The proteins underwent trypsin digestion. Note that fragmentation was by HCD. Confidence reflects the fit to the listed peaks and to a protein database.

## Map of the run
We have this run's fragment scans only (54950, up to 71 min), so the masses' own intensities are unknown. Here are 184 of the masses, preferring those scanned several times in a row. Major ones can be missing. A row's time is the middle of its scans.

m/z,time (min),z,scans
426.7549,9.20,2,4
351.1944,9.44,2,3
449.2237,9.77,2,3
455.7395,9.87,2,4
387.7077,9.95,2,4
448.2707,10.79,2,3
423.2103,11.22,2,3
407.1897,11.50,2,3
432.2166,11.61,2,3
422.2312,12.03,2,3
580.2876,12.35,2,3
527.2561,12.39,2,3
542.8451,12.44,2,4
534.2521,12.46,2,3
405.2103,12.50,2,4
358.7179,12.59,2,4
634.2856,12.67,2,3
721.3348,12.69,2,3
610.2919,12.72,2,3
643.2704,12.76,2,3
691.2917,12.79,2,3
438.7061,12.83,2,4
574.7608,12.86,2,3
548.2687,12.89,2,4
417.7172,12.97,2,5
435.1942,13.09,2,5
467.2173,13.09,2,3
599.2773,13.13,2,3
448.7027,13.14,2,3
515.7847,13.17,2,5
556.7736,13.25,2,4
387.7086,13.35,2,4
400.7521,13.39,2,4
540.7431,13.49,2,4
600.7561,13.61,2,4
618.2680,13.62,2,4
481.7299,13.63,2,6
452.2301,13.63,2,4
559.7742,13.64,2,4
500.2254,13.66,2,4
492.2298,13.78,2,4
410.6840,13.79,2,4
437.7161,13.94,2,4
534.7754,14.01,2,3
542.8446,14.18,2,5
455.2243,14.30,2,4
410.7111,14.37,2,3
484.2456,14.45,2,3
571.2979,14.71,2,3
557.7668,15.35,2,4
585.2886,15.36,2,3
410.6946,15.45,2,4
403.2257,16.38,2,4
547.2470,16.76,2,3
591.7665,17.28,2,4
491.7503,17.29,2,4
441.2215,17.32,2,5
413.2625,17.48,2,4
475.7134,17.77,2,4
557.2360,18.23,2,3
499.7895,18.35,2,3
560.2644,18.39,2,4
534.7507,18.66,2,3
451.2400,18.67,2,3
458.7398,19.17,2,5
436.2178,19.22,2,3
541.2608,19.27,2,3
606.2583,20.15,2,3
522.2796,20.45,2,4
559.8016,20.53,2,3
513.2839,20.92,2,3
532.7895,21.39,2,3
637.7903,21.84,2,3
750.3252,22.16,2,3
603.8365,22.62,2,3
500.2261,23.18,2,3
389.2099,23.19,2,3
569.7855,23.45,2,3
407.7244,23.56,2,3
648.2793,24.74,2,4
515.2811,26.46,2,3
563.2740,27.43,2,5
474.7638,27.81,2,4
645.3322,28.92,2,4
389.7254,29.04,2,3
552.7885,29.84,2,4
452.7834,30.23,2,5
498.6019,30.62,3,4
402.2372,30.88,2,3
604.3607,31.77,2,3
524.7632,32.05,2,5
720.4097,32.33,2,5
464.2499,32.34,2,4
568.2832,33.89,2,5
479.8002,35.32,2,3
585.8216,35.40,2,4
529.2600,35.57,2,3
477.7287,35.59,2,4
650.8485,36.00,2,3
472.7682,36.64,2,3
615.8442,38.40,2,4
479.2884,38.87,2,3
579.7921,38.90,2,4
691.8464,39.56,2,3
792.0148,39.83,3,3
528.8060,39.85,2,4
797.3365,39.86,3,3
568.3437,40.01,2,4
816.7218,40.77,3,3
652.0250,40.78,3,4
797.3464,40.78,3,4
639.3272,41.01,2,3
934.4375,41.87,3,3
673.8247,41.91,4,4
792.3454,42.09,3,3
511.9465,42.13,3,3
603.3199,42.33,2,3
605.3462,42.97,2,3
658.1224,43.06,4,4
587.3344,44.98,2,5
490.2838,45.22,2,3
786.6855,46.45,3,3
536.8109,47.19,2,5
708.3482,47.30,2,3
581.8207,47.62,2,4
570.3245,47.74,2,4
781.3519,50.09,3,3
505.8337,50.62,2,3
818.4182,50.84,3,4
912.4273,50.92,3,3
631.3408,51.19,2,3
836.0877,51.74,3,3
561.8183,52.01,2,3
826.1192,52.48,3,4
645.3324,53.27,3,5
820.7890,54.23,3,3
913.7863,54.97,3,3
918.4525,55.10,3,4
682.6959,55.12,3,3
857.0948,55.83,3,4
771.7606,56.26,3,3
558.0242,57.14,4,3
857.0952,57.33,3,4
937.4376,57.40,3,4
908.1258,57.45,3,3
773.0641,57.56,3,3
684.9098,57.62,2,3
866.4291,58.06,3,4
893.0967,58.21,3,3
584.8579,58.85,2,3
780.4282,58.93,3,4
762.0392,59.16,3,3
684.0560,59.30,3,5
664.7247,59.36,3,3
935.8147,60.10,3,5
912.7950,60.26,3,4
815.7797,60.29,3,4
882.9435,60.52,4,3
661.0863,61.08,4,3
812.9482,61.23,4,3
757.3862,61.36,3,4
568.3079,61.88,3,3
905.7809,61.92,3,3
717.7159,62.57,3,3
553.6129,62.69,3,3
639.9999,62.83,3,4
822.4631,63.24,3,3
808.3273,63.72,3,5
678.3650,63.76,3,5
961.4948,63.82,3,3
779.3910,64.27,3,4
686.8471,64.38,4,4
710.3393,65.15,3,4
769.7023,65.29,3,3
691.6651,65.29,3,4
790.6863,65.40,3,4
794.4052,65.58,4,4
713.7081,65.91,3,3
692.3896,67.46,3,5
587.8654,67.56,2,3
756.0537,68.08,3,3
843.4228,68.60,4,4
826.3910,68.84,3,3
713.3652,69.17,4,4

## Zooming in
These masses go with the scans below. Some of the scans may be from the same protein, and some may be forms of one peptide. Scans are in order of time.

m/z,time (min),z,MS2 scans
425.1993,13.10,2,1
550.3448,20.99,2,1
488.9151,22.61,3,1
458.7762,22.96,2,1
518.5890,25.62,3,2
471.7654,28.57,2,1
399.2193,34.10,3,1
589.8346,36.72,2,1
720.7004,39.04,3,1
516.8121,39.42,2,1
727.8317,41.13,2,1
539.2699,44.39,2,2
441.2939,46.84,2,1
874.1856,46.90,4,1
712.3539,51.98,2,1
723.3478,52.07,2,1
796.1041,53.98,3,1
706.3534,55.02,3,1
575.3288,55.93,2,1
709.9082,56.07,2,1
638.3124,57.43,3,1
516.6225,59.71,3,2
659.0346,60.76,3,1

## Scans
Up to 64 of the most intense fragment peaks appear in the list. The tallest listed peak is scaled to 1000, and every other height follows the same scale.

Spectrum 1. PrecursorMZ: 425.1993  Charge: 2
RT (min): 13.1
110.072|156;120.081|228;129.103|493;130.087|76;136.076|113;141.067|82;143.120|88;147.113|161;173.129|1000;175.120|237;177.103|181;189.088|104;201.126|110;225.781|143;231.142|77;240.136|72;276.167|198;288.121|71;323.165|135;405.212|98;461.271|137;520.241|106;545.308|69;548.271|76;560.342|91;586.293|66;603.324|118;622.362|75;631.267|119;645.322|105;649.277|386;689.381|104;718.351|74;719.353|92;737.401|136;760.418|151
Peaks accounted for: 175.120: y1; 276.167: y2; 405.212: y3; 520.241: y4; 649.277: y5; 201.126: b2; 631.267: y5-H2O; 173.129: a2
Putative IDs:
#1 SLEDETR	0.90

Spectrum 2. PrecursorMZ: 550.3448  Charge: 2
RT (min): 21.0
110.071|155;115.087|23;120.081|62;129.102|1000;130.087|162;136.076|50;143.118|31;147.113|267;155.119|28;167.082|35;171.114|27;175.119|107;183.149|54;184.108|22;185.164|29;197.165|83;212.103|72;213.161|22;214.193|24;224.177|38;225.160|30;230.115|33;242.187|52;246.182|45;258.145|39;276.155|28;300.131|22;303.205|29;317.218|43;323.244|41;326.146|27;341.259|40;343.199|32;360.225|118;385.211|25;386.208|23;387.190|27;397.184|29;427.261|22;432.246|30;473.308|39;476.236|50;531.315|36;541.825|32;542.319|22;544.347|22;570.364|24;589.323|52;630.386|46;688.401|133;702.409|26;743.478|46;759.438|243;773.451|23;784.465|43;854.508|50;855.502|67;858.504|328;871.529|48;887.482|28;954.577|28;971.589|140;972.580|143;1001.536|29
Peaks accounted for: 147.113: y1; 246.182: y2; 303.205: y3; 360.225: y4; 473.308: y5; 544.347: y6; 688.401: y8; 759.438: y9; 858.504: y10; 971.589: y11; 242.187: b2; 341.259: b3; 854.508: b10; 129.102: y1-H2O; 130.087: y1-NH3; 343.199: y4-NH3; 224.177: b2-H2O; 225.160: b2-NH3; 323.244: b3-H2O; 214.193: a2; 143.118: internal VA-CO; 171.114: internal VA; 185.164: internal LV-CO; 213.161: internal LV
Putative IDs:
#1 KLVAGSAIGGVK	0.99

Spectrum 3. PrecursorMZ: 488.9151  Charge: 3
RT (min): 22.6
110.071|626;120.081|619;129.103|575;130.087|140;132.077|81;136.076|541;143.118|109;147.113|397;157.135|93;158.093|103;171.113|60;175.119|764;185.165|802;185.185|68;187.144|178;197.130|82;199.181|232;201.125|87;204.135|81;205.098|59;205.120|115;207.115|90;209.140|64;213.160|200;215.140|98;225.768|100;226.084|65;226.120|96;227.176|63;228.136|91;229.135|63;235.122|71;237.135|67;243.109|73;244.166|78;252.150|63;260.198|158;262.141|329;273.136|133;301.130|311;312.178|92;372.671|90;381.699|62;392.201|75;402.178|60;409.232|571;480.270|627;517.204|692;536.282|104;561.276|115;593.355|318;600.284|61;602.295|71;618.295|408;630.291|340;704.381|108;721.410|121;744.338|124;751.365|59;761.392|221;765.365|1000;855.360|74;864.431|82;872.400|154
Peaks accounted for: 175.119: y1; 312.178: y2; 409.232: y3; 205.120: y3 2+; 480.270: y4; 593.355: y5; 721.410: y6; 301.130: b2; 402.178: b3; 517.204: b4; 630.291: b5; 744.338: b6; 372.671: b6 2+; 872.400: b7; 158.093: y1-NH3; 392.201: y3-NH3; 704.381: y6-NH3; 855.360: b7-NH3; 273.136: a2; 602.295: a5; 228.136: internal IN; 235.122: internal PH; 243.109: internal NQ; 110.071: imm. H; 136.076: imm. Y
Putative IDs:
#1 HYTDINQLAPHR	0.99

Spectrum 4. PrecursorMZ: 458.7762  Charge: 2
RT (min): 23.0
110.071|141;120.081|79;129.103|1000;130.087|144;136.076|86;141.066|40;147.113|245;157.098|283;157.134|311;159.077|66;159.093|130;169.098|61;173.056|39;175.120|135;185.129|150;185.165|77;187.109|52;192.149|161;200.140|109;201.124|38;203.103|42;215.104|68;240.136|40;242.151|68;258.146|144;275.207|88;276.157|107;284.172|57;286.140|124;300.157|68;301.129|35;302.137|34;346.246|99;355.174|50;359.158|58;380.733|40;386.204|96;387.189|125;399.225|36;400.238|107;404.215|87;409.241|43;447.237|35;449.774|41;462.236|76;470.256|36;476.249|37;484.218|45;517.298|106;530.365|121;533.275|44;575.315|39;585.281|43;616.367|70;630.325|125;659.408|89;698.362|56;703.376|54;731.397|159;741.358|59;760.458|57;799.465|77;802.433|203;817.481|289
Peaks accounted for: 147.113: y1; 275.207: y2; 346.246: y3; 530.365: y5; 659.408: y6; 760.458: y7; 380.733: y7 2+; 817.481: y8; 409.241: y8 2+; 157.098: b2; 258.146: b3; 387.189: b4; 130.087: y1-NH3; 799.465: y8-H2O; 400.238: y8-H2O 2+; 240.136: b3-H2O; 129.103: a2; 449.774: precursor-H2O 2+; 141.066: internal GT-H2O; 157.134: internal AI-CO; 159.077: internal GT; 185.129: internal AI; 200.140: internal AK; 302.137: internal TEA; 359.158: internal GTEA
Putative IDs:
#1 VGTEAIAKK	0.99

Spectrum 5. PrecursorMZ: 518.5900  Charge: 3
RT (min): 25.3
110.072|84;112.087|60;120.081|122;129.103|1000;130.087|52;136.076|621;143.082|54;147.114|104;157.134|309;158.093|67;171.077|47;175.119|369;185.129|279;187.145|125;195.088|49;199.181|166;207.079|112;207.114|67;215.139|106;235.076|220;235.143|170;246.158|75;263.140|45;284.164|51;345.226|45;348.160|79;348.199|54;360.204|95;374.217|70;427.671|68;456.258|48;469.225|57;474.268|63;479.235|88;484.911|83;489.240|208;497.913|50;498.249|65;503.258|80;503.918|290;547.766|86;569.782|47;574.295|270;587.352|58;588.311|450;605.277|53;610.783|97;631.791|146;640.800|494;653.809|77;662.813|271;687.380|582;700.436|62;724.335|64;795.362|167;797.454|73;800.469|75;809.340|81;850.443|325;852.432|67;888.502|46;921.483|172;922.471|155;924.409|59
Peaks accounted for: no assignments
Putative IDs: no confident match

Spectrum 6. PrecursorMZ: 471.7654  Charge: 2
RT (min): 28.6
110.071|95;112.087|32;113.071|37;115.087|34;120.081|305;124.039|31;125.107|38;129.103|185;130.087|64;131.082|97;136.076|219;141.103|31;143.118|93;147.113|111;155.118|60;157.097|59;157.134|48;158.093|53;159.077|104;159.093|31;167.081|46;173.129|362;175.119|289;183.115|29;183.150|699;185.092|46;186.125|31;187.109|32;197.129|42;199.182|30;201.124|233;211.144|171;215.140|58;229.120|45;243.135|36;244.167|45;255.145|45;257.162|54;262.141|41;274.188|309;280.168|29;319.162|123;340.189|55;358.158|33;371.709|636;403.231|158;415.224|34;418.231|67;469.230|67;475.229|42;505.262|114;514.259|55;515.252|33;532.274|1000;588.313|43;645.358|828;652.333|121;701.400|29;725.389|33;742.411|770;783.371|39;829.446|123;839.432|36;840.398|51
Peaks accounted for: 175.119: y1; 274.188: y2; 403.231: y3; 532.274: y4; 645.358: y5; 742.411: y6; 371.709: y6 2+; 829.446: y7; 415.224: y7 2+; 201.124: b2; 158.093: y1-NH3; 257.162: y2-NH3; 514.259: y4-H2O; 515.252: y4-NH3; 725.389: y6-NH3; 183.115: b2-H2O; 280.168: b3-H2O; 173.129: a2; 157.097: internal SP-CO; 167.081: internal SP-H2O; 183.150: internal PI-CO; 185.092: internal SP; 211.144: internal PI; 215.140: internal IE-CO; 229.120: internal EV; 243.135: internal IE; 340.189: internal PIE; 469.230: internal PIEE; 112.087: imm. R-NH3
Putative IDs:
#1 LSPIEEVR	0.98
Probably co-isolated: TGMFSVGDK (2+), giving 147.113: y1; 159.077: b2; 262.141: y2; 319.162: y3; 418.231: y4; 505.262: y5; 652.333: y6; 783.371: y7; 840.398: y8

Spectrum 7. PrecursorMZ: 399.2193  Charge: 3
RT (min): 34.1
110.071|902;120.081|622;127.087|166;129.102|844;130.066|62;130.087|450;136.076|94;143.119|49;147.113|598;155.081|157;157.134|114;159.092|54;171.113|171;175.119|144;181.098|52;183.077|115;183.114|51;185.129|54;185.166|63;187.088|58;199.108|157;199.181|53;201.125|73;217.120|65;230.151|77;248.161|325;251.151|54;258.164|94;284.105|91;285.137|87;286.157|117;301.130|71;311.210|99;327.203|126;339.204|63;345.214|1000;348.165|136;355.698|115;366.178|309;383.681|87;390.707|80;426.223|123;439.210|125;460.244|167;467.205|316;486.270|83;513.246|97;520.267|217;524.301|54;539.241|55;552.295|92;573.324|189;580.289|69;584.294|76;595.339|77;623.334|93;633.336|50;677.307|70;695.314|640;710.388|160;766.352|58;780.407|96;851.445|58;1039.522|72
Peaks accounted for: 147.113: y1; 248.161: y2; 345.214: y3; 460.244: y4; 573.324: y5; 710.388: y6; 355.698: y6 2+; 185.129: b2; 339.204: b4; 486.270: b5; 623.334: b6; 851.445: b8; 426.223: b8 2+; 129.102: y1-H2O; 130.087: y1-NH3; 230.151: y2-H2O; 327.203: y3-H2O; 157.134: a2; 311.210: a4; 595.339: a6; 127.087: internal T(-h2o)A-CO; 155.081: internal T(-h2o)A; 171.113: internal PT-CO; 181.098: internal PT-H2O; 199.108: internal PT; 251.151: internal HL; 285.137: internal FH; 366.178: internal HLD; 439.210: internal T(-h2o)AFH; 513.246: internal FHLD; 110.071: imm. H; 120.081: imm. F
Putative IDs:
#1 ALT(-h2o)AFHLDPTK	0.85
#2 other	0.15

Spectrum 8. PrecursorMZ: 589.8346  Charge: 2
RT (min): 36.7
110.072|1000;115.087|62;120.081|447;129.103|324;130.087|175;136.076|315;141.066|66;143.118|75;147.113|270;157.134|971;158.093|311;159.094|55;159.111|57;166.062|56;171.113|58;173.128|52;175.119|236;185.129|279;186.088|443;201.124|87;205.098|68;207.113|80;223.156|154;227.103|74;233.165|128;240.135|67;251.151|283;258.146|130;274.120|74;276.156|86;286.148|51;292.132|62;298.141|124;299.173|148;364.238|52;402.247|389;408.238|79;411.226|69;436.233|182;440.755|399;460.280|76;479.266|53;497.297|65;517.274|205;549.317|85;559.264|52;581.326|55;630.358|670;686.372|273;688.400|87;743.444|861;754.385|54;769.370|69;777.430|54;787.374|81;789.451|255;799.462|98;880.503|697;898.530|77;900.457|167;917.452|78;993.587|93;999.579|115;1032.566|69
Peaks accounted for: 175.119: y1; 402.247: y4; 517.274: y5; 630.358: y6; 743.444: y7; 880.503: y8; 440.755: y8 2+; 993.587: y9; 497.297: y9 2+; 186.088: b2; 299.173: b3; 436.233: b4; 549.317: b5; 777.430: b7; 158.093: a2; 408.238: a4; 581.326: precursor-NH3 2+; 143.118: internal VA-CO; 171.113: internal VA; 223.156: internal LH-CO; 251.151: internal LH; 364.238: internal LHL; 479.266: internal HLLD; 110.072: imm. H; 159.094: a2 iso1
Putative IDs:
#1 NALHLLDVAGR	0.99
Probably co-isolated: AIAYTNHTVLPEALEK (3+), giving 147.113: y1; 185.129: b2; 276.156: y2; 460.280: y4; 686.372: y6; 799.462: y7; 898.530: y8; 999.579: y9

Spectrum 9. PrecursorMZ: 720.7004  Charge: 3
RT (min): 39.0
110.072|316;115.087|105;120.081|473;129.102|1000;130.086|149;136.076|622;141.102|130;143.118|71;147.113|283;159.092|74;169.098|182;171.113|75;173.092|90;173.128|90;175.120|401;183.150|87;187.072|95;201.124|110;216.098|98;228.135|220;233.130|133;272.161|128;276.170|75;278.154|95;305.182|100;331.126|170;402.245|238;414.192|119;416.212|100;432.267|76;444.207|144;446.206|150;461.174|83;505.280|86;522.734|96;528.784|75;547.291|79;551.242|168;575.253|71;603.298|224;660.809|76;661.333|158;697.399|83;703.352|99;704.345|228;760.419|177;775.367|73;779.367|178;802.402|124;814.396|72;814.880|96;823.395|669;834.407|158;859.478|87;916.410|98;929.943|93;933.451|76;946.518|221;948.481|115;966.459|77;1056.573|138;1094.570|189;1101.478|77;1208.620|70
Peaks accounted for: 147.113: y1; 305.182: y3; 760.419: y7; 859.478: y8; 946.518: y9; 916.410: b9; 522.734: b10 2+; 1101.478: b11; 551.242: b11 2+; 814.880: b16 2+; 129.102: y1-H2O; 130.086: y1-NH3; 110.072: imm. H
Putative IDs:
#1 M(ox)M(ox)LAHAASAQGISVVEQVTGK	0.90

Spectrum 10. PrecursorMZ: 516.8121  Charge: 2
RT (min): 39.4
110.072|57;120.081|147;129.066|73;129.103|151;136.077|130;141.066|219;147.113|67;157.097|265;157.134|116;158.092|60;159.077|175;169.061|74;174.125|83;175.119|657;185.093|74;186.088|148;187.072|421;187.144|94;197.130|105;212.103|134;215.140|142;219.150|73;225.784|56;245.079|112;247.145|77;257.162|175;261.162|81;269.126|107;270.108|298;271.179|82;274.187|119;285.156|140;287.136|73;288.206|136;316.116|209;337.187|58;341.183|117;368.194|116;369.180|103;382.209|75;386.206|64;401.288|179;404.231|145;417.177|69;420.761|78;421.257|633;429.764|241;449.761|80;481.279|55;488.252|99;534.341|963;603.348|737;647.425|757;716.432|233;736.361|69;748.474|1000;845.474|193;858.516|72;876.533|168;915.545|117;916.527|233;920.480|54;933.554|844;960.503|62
Peaks accounted for: 175.119: y1; 274.187: y2; 421.257: y3; 534.341: y4; 647.425: y5; 748.474: y6; 876.533: y7; 933.554: y8; 157.097: b2; 285.156: b3; 386.206: b4; 858.516: b8; 158.092: y1-NH3; 404.231: y3-NH3; 429.764: y7-H2O 2+; 915.545: y8-H2O; 916.527: y8-NH3; 368.194: b4-H2O; 369.180: b4-NH3; 481.279: b5-H2O; 129.103: a2; 257.162: a3; 186.088: internal GQ; 187.144: internal TI-CO; 197.130: internal TI-H2O; 215.140: internal TI; 219.150: internal FV-CO; 247.145: internal FV; 261.162: internal IF; 269.126: internal GQT-H2O; 287.136: internal GQT; 120.081: imm. F
Putative IDs:
#1 VGQTIIFVR	0.99

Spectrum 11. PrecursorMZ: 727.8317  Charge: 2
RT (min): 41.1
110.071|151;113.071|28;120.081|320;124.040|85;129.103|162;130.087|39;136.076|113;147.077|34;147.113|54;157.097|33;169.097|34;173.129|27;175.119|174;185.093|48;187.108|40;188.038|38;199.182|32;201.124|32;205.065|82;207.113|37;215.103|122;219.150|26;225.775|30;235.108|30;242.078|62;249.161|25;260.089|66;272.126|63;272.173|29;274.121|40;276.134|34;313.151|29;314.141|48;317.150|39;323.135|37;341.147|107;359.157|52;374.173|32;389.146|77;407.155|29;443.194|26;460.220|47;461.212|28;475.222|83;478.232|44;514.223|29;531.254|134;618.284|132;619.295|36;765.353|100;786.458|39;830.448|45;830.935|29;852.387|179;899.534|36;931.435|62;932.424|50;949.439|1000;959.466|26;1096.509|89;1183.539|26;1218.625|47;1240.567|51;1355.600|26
Peaks accounted for: 175.119: y1; 531.254: y5; 618.284: y6; 765.353: y7; 852.387: y8; 949.439: y9; 475.222: y9 2+; 1096.509: y10; 1183.539: y11; 1240.567: y12; 1355.600: y13; 215.103: b2; 272.126: b3; 359.157: b4; 514.223: y5-NH3; 374.173: y7-H2O 2+; 931.435: y9-H2O; 341.147: b4-H2O; 187.108: a2; 157.097: internal PS-CO; 185.093: internal PS; 207.113: internal SF-CO; 235.108: internal SF; 242.078: internal DGS-H2O; 260.089: internal DGS; 407.155: internal DGSF; 120.081: imm. F
Putative IDs:
#1 VDGSFPSFSPSGDR	0.99

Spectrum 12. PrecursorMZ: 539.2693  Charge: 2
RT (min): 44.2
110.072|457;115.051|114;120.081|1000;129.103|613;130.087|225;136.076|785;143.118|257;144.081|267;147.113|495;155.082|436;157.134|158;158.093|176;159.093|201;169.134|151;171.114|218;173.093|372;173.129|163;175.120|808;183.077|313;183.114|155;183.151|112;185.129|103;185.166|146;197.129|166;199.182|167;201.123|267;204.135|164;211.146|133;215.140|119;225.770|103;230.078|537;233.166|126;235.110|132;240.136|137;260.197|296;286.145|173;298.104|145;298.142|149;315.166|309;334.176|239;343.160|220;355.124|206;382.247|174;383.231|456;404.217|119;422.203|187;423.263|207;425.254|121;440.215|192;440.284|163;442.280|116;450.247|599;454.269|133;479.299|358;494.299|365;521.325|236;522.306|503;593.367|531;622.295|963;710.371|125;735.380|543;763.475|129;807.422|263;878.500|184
Peaks accounted for: 175.120: y1; 450.247: y4; 622.295: y6; 735.380: y7; 115.051: b2; 230.078: b3; 343.160: b4; 158.093: y1-NH3; 315.166: a4; 120.081: imm. F
Putative IDs:
#1 GGDLLGDFGAR	0.99

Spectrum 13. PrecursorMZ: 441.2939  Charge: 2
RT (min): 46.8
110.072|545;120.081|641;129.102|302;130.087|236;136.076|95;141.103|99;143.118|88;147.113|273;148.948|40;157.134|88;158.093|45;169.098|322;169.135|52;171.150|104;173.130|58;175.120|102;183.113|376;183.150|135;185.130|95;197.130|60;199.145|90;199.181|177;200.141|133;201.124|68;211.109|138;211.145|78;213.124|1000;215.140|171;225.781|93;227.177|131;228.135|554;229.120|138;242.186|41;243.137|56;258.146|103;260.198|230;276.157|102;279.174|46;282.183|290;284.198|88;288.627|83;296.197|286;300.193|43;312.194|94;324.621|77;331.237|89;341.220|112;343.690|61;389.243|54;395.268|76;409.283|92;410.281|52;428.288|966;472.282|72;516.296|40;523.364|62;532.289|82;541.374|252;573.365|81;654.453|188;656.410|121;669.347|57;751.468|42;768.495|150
Peaks accounted for: 300.193: y3; 428.288: y4; 541.374: y5; 654.453: y6; 768.495: y7; 228.135: b2; 341.220: b3; 169.098: y2-H2O; 282.183: y3-H2O; 410.281: y4-H2O; 751.468: y7-NH3; 211.109: b2-NH3; 200.141: a2
Putative IDs:
#1 LNLLKLAP	0.99

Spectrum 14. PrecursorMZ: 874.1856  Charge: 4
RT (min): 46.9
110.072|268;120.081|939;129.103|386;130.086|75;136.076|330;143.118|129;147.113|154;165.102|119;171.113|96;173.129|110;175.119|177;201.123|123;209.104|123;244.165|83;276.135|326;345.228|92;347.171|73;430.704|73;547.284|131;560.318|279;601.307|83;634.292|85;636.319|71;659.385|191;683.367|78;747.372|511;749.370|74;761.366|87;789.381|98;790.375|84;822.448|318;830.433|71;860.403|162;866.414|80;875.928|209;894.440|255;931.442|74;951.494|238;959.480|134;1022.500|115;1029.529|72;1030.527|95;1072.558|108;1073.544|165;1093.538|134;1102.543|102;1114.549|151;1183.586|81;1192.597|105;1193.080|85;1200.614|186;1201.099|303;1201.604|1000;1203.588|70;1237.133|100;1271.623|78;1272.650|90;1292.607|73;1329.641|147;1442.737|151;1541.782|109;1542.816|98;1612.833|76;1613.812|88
Peaks accounted for: 175.119: y1; 345.228: y3; 560.318: y5; 659.385: y6; 822.448: y7; 951.494: y8; 1114.549: y9; 1201.604: y10; 601.307: y10 2+; 1329.641: y11; 1442.737: y12; 1541.782: y13; 1612.833: y14; 1073.544: y19 2+; 1201.099: y22 2+; 634.292: b6; 747.372: b7; 894.440: b8; 1022.500: b9; 1093.538: b10; 1183.586: y10-H2O; 1192.597: y22-NH3 2+; 143.118: internal AV-CO; 171.113: internal AV; 173.129: internal SL-CO; 201.123: internal SL; 209.104: internal HA; 276.135: internal FQ; 347.171: internal FQA; 110.072: imm. H; 120.081: imm. F; 136.076: imm. Y
Putative IDs:
#1 KGM(ox)VDSLFQAPTGTGTHHAVLQSYEYVSQGLR	0.99

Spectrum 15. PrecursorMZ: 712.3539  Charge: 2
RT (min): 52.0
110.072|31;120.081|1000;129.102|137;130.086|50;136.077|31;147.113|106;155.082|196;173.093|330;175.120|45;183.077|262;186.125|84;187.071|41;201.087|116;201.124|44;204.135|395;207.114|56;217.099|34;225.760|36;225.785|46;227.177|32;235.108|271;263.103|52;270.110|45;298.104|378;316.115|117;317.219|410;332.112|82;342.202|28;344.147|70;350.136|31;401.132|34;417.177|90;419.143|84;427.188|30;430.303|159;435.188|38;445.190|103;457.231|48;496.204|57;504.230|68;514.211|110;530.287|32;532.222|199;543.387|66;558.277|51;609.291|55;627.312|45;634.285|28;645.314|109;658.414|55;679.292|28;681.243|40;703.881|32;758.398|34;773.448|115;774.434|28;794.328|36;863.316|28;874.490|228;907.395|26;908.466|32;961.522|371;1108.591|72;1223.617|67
Peaks accounted for: 147.113: y1; 204.135: y2; 317.219: y3; 430.303: y4; 543.387: y5; 658.414: y6; 773.448: y7; 874.490: y8; 961.522: y9; 1108.591: y10; 1223.617: y11; 201.087: b2; 316.115: b3; 129.102: y1-H2O; 130.086: y1-NH3; 186.125: y2-H2O; 183.077: b2-H2O; 298.104: b3-H2O; 173.093: a2; 187.071: internal AD; 207.114: internal FS-CO; 217.099: internal FS-H2O; 227.177: internal LI; 235.108: internal FS; 263.103: internal DF; 332.112: internal TDD; 342.202: internal DLI; 344.147: internal DDL; 350.136: internal DFS; 419.143: internal STDD; 457.231: internal DDLI; 120.081: imm. F
Putative IDs:
#1 EADFSTDDLILGK	0.99

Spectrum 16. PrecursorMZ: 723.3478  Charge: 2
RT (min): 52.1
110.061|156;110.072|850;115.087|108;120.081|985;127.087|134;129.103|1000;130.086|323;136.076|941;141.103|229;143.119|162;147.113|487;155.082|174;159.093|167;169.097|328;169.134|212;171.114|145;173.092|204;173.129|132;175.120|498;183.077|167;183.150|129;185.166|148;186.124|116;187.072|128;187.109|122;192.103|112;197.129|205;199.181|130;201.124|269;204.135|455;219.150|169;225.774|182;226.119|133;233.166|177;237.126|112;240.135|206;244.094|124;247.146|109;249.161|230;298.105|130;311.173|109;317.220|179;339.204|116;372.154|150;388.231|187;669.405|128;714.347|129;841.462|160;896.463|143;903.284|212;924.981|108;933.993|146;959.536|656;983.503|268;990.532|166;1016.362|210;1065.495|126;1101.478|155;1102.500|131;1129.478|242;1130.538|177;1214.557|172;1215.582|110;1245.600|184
Compared with scan 15, the neutral mass is about 21.99 Da heavier. The peaks in common include that scan's y1, y2 and y3. Shifted by that mass: scan 15's y8 to 896.463, y9 to 983.503, y11 to 1245.600.
Peaks accounted for: 147.113: y1; 204.135: y2; 317.220: y3; 896.463: y8; 983.503: y9; 1245.600: y11; 903.284: b8; 1129.478: b10; 129.103: y1-H2O; 130.086: y1-NH3; 186.124: y2-H2O; 187.109: y2-NH3; 183.077: b2-H2O; 298.105: b3-H2O; 173.092: a2; 1101.478: a10; 714.347: precursor-H2O 2+; 120.081: imm. F
Putative IDs:
#1 EADFSTDDLILGK with a sodium ion in place of a proton (+21.982 Da); the site is not settled	0.90

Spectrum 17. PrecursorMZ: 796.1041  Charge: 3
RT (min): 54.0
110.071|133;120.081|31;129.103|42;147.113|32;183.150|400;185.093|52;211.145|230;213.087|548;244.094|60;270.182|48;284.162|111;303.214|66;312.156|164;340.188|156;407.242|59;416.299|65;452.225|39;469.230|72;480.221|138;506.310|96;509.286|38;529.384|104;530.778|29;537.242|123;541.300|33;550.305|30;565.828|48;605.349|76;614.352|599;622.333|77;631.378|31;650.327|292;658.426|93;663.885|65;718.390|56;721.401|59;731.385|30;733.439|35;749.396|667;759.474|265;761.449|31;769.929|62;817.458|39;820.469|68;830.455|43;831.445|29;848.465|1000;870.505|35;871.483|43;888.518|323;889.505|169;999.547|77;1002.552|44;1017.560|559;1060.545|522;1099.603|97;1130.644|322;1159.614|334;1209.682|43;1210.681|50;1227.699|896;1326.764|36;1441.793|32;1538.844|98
Peaks accounted for: 147.113: y1; 303.214: y2; 416.299: y3; 529.384: y4; 658.426: y5; 759.474: y6; 888.518: y7; 1017.560: y8; 509.286: y8 2+; 1130.644: y9; 565.828: y9 2+; 1227.699: y10; 614.352: y10 2+; 1326.764: y11; 663.885: y11 2+; 1441.793: y12; 721.401: y12 2+; 1538.844: y13; 769.929: y13 2+; 244.094: b3; 480.221: b5; 537.242: b6; 650.327: b7; 749.396: b8; 848.465: b9; 1060.545: b11; 530.778: b11 2+; 1159.614: b12; 129.103: y1-H2O; 870.505: y7-H2O; 871.483: y7-NH3; 999.547: y8-H2O; 1209.682: y10-H2O; 1210.681: y10-NH3; 605.349: y10-H2O 2+; 731.385: b8-H2O; 830.455: b9-H2O; 452.225: a5; 622.333: a7; 820.469: a9; 183.150: internal PL-CO; 185.093: internal PD-CO; 211.145: internal PL; 213.087: internal PD; 270.182: internal GLV; 312.156: internal VPD; 340.188: internal PLE; 407.242: internal VHGL; 469.230: internal PLEE; 110.071: imm. H
Putative IDs:
#1 DAGVHGLVVPDVPLEETEILRK	0.99

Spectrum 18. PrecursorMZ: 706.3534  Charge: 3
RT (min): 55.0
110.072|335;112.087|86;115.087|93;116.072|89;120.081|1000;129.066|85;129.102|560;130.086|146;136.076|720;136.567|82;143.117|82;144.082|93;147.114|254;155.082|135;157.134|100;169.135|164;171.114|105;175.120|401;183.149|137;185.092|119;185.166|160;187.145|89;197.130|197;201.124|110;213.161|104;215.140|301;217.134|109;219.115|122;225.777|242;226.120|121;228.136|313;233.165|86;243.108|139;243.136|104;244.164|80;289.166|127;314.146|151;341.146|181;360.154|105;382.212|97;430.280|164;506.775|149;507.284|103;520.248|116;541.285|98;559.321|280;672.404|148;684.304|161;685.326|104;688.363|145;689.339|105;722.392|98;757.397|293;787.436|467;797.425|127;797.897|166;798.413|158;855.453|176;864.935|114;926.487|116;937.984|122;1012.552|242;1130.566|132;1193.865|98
Peaks accounted for: 175.120: y1; 430.280: y4; 559.321: y5; 672.404: y6; 787.436: y7; 1012.552: y9; 506.775: y9 2+; 937.984: y17 2+; 129.066: b2; 243.108: b3; 314.146: b4; 685.326: b7; 798.413: b8; 541.285: y10-H2O 2+; 341.146: internal PQD; 112.087: imm. R-NH3; 136.076: imm. Y
Putative IDs:
#1 AGNAIEELYGSPQDIEGVVR	0.99

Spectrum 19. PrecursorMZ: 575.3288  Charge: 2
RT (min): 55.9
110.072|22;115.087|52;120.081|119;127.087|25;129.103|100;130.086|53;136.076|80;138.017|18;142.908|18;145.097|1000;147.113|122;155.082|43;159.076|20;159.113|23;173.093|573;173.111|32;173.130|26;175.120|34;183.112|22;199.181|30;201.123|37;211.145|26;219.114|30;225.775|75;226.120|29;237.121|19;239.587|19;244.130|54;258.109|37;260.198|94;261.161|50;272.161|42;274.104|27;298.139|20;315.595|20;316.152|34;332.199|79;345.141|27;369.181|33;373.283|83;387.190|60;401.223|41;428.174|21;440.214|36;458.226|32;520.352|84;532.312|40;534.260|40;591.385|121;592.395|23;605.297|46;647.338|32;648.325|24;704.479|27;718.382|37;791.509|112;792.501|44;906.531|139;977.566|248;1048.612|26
Peaks accounted for: 147.113: y1; 260.198: y2; 373.283: y3; 520.352: y4; 591.385: y5; 704.479: y6; 791.509: y7; 906.531: y8; 977.566: y9; 1048.612: y10; 173.093: b2; 244.130: b3; 129.103: y1-H2O; 130.086: y1-NH3; 155.082: b2-H2O; 226.120: b3-H2O; 428.174: b5-H2O; 145.097: a2; 173.130: internal SL-CO; 183.112: internal SL-H2O; 201.123: internal SL; 219.114: internal AF; 258.109: internal AAD; 261.161: internal FL; 272.161: internal SLA; 274.104: internal ADS; 298.139: internal DSL-H2O; 316.152: internal DSL; 332.199: internal LAF; 345.141: internal AADS; 387.190: internal ADSL; 120.081: imm. F
Putative IDs:
#1 TAADSLAFLLK	0.99

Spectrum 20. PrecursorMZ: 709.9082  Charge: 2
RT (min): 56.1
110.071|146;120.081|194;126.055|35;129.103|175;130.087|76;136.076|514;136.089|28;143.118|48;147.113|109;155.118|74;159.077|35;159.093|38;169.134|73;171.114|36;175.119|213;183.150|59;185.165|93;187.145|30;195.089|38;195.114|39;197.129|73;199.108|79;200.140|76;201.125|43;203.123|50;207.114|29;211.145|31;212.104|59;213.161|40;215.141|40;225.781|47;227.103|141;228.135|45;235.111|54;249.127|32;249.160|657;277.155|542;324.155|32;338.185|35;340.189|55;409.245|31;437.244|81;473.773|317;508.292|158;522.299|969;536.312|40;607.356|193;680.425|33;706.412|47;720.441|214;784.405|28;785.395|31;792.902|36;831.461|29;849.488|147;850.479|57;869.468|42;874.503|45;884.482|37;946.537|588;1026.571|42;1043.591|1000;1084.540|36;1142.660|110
Peaks accounted for: 175.119: y1; 338.185: y2; 508.292: y4; 607.356: y5; 720.441: y6; 849.488: y7; 946.537: y8; 473.773: y8 2+; 1043.591: y9; 522.299: y9 2+; 1142.660: y10; 277.155: b2; 1026.571: y9-NH3; 249.160: a2; 143.118: internal VA-CO; 169.134: internal VP-CO; 171.114: internal VA; 185.165: internal LV-CO; 195.114: internal PP; 197.129: internal VP; 199.108: internal PE-CO; 213.161: internal LV; 227.103: internal PE; 324.155: internal PPE; 340.189: internal PEL; 536.312: internal PPELV; 136.076: imm. Y
Putative IDs:
#1 LYVPPELVAVYR	0.99

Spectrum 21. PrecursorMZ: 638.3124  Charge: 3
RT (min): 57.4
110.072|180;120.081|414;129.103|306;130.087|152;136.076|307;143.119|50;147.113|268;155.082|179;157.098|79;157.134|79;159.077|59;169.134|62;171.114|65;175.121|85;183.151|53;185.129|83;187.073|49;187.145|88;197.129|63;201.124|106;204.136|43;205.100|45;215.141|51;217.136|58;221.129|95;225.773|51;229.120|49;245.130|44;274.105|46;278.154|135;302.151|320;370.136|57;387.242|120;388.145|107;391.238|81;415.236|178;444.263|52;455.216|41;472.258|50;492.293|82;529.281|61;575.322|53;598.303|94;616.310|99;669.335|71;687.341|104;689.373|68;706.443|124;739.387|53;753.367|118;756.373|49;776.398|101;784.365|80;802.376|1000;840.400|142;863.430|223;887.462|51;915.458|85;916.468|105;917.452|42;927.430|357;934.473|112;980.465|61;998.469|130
Peaks accounted for: 147.113: y1; 278.154: y2; 391.238: y3; 753.367: y6; 840.400: y7; 927.430: y8; 998.469: y9; 155.082: b2; 302.151: b3; 415.236: b4; 472.258: b5; 529.281: b6; 616.310: b7; 687.341: b8; 802.376: b9; 915.458: b10; 129.103: y1-H2O; 130.087: y1-NH3; 575.322: y5-CH4SO; 776.398: y7-CH4SO; 863.430: y8-CH4SO; 455.216: y8-H2O 2+; 934.473: y9-CH4SO; 980.465: y9-H2O; 598.303: b7-H2O; 669.335: b8-H2O; 784.365: b9-H2O; 387.242: a4; 444.263: a5; 887.462: a10; 143.119: internal LG-CO; 157.134: internal LA-CO; 159.077: internal SA; 171.114: internal LG; 185.129: internal LA; 187.073: internal AD; 187.145: internal TL-CO; 197.129: internal TL-H2O; 201.124: internal DL-CO; 205.100: internal GF; 215.141: internal TL; 229.120: internal DL; 274.105: internal SAD; 120.081: imm. F
Putative IDs:
#1 PGFLGGSADLASSNM(ox)TLMK	0.99

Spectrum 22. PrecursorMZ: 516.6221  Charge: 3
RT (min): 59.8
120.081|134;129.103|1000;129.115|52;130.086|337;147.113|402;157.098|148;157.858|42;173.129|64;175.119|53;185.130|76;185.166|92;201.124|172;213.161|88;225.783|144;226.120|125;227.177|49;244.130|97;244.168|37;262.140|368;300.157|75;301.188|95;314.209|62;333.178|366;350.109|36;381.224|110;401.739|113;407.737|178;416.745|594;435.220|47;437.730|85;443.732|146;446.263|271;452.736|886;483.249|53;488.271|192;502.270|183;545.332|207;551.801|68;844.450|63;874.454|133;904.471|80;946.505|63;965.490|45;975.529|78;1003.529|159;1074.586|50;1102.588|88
Peaks accounted for: 147.113: y1; 262.140: y2; 333.178: y3; 446.263: y4; 545.332: y5; 157.098: b2; 244.130: b3; 1003.529: b10; 1102.588: b11; 130.086: y1-NH3; 226.120: b3-H2O; 129.103: a2; 975.529: a10; 173.129: internal SL-CO; 185.130: internal IA; 185.166: internal VI-CO; 201.124: internal SL; 213.161: internal VI; 227.177: internal LL; 300.157: internal IAD; 314.209: internal SLL
Putative IDs:
#1 GVSLLLPADVVIADK plus a potassium ion in place of a proton (+37.956 Da), site not determined	0.90

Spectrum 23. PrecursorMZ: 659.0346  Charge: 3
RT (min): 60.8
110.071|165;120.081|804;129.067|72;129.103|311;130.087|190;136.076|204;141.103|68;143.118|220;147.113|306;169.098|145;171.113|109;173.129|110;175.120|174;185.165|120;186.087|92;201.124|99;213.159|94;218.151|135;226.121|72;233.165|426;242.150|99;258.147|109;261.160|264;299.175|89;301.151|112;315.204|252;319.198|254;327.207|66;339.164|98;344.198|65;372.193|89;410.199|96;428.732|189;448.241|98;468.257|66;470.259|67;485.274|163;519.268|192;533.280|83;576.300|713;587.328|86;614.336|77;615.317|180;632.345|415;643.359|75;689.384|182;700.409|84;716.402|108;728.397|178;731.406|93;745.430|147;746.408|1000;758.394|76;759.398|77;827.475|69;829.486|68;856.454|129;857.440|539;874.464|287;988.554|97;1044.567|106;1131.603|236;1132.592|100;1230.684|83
Peaks accounted for: 147.113: y1; 218.151: y2; 319.198: y3; 448.241: y4; 576.300: y6; 689.384: y7; 746.408: y8; 874.464: y9; 1044.567: y11; 1131.603: y12; 261.160: b2; 632.345: b6; 745.430: b7; 988.554: b10; 129.103: y1-H2O; 130.087: y1-NH3; 201.124: y2-NH3; 856.454: y9-H2O; 857.440: y9-NH3; 428.732: y9-H2O 2+; 485.274: y10-H2O 2+; 614.336: b6-H2O; 615.317: b6-NH3; 728.397: b7-NH3; 827.475: b8-NH3; 233.165: a2; 129.067: internal GA; 143.118: internal GI-CO; 171.113: internal GI; 185.165: internal VL-CO; 186.087: internal QG; 213.159: internal VL; 242.150: internal IQ; 258.147: internal SGI; 301.151: internal SNV; 120.081: imm. F
Putative IDs:
#1 LFASNVLVSGIQGLGAETAK	0.99

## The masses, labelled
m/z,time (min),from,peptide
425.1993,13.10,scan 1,SLEDETR
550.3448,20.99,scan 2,KLVAGSAIGGVK
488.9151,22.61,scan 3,HYTDINQLAPHR
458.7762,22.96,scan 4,VGTEAIAKK
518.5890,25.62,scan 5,unknown
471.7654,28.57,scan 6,LSPIEEVR
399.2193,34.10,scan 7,ALT(-h2o)AFHLDPTK
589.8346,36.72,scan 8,NALHLLDVAGR
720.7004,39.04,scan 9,M(ox)M(ox)LAHAASAQGISVVEQVTGK
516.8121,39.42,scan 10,VGQTIIFVR
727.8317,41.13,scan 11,VDGSFPSFSPSGDR
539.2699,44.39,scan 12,GGDLLGDFGAR
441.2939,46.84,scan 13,LNLLKLAP
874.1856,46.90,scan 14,KGM(ox)VDSLFQAPTGTGTHHAVLQSYEYVSQGLR
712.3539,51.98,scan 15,EADFSTDDLILGK
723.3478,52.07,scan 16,"EADFSTDDLILGK and a sodium ion in place of a proton (+21.982 Da), position not fixed by the fragments"
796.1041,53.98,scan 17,DAGVHGLVVPDVPLEETEILRK
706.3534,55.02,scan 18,AGNAIEELYGSPQDIEGVVR
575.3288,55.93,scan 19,TAADSLAFLLK
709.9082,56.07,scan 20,LYVPPELVAVYR
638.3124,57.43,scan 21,PGFLGGSADLASSNM(ox)TLMK
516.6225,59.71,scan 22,"GVSLLLPADVVIADK plus a potassium ion in place of a proton (+37.956 Da), site not determined"
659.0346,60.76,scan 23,LFASNVLVSGIQGLGAETAK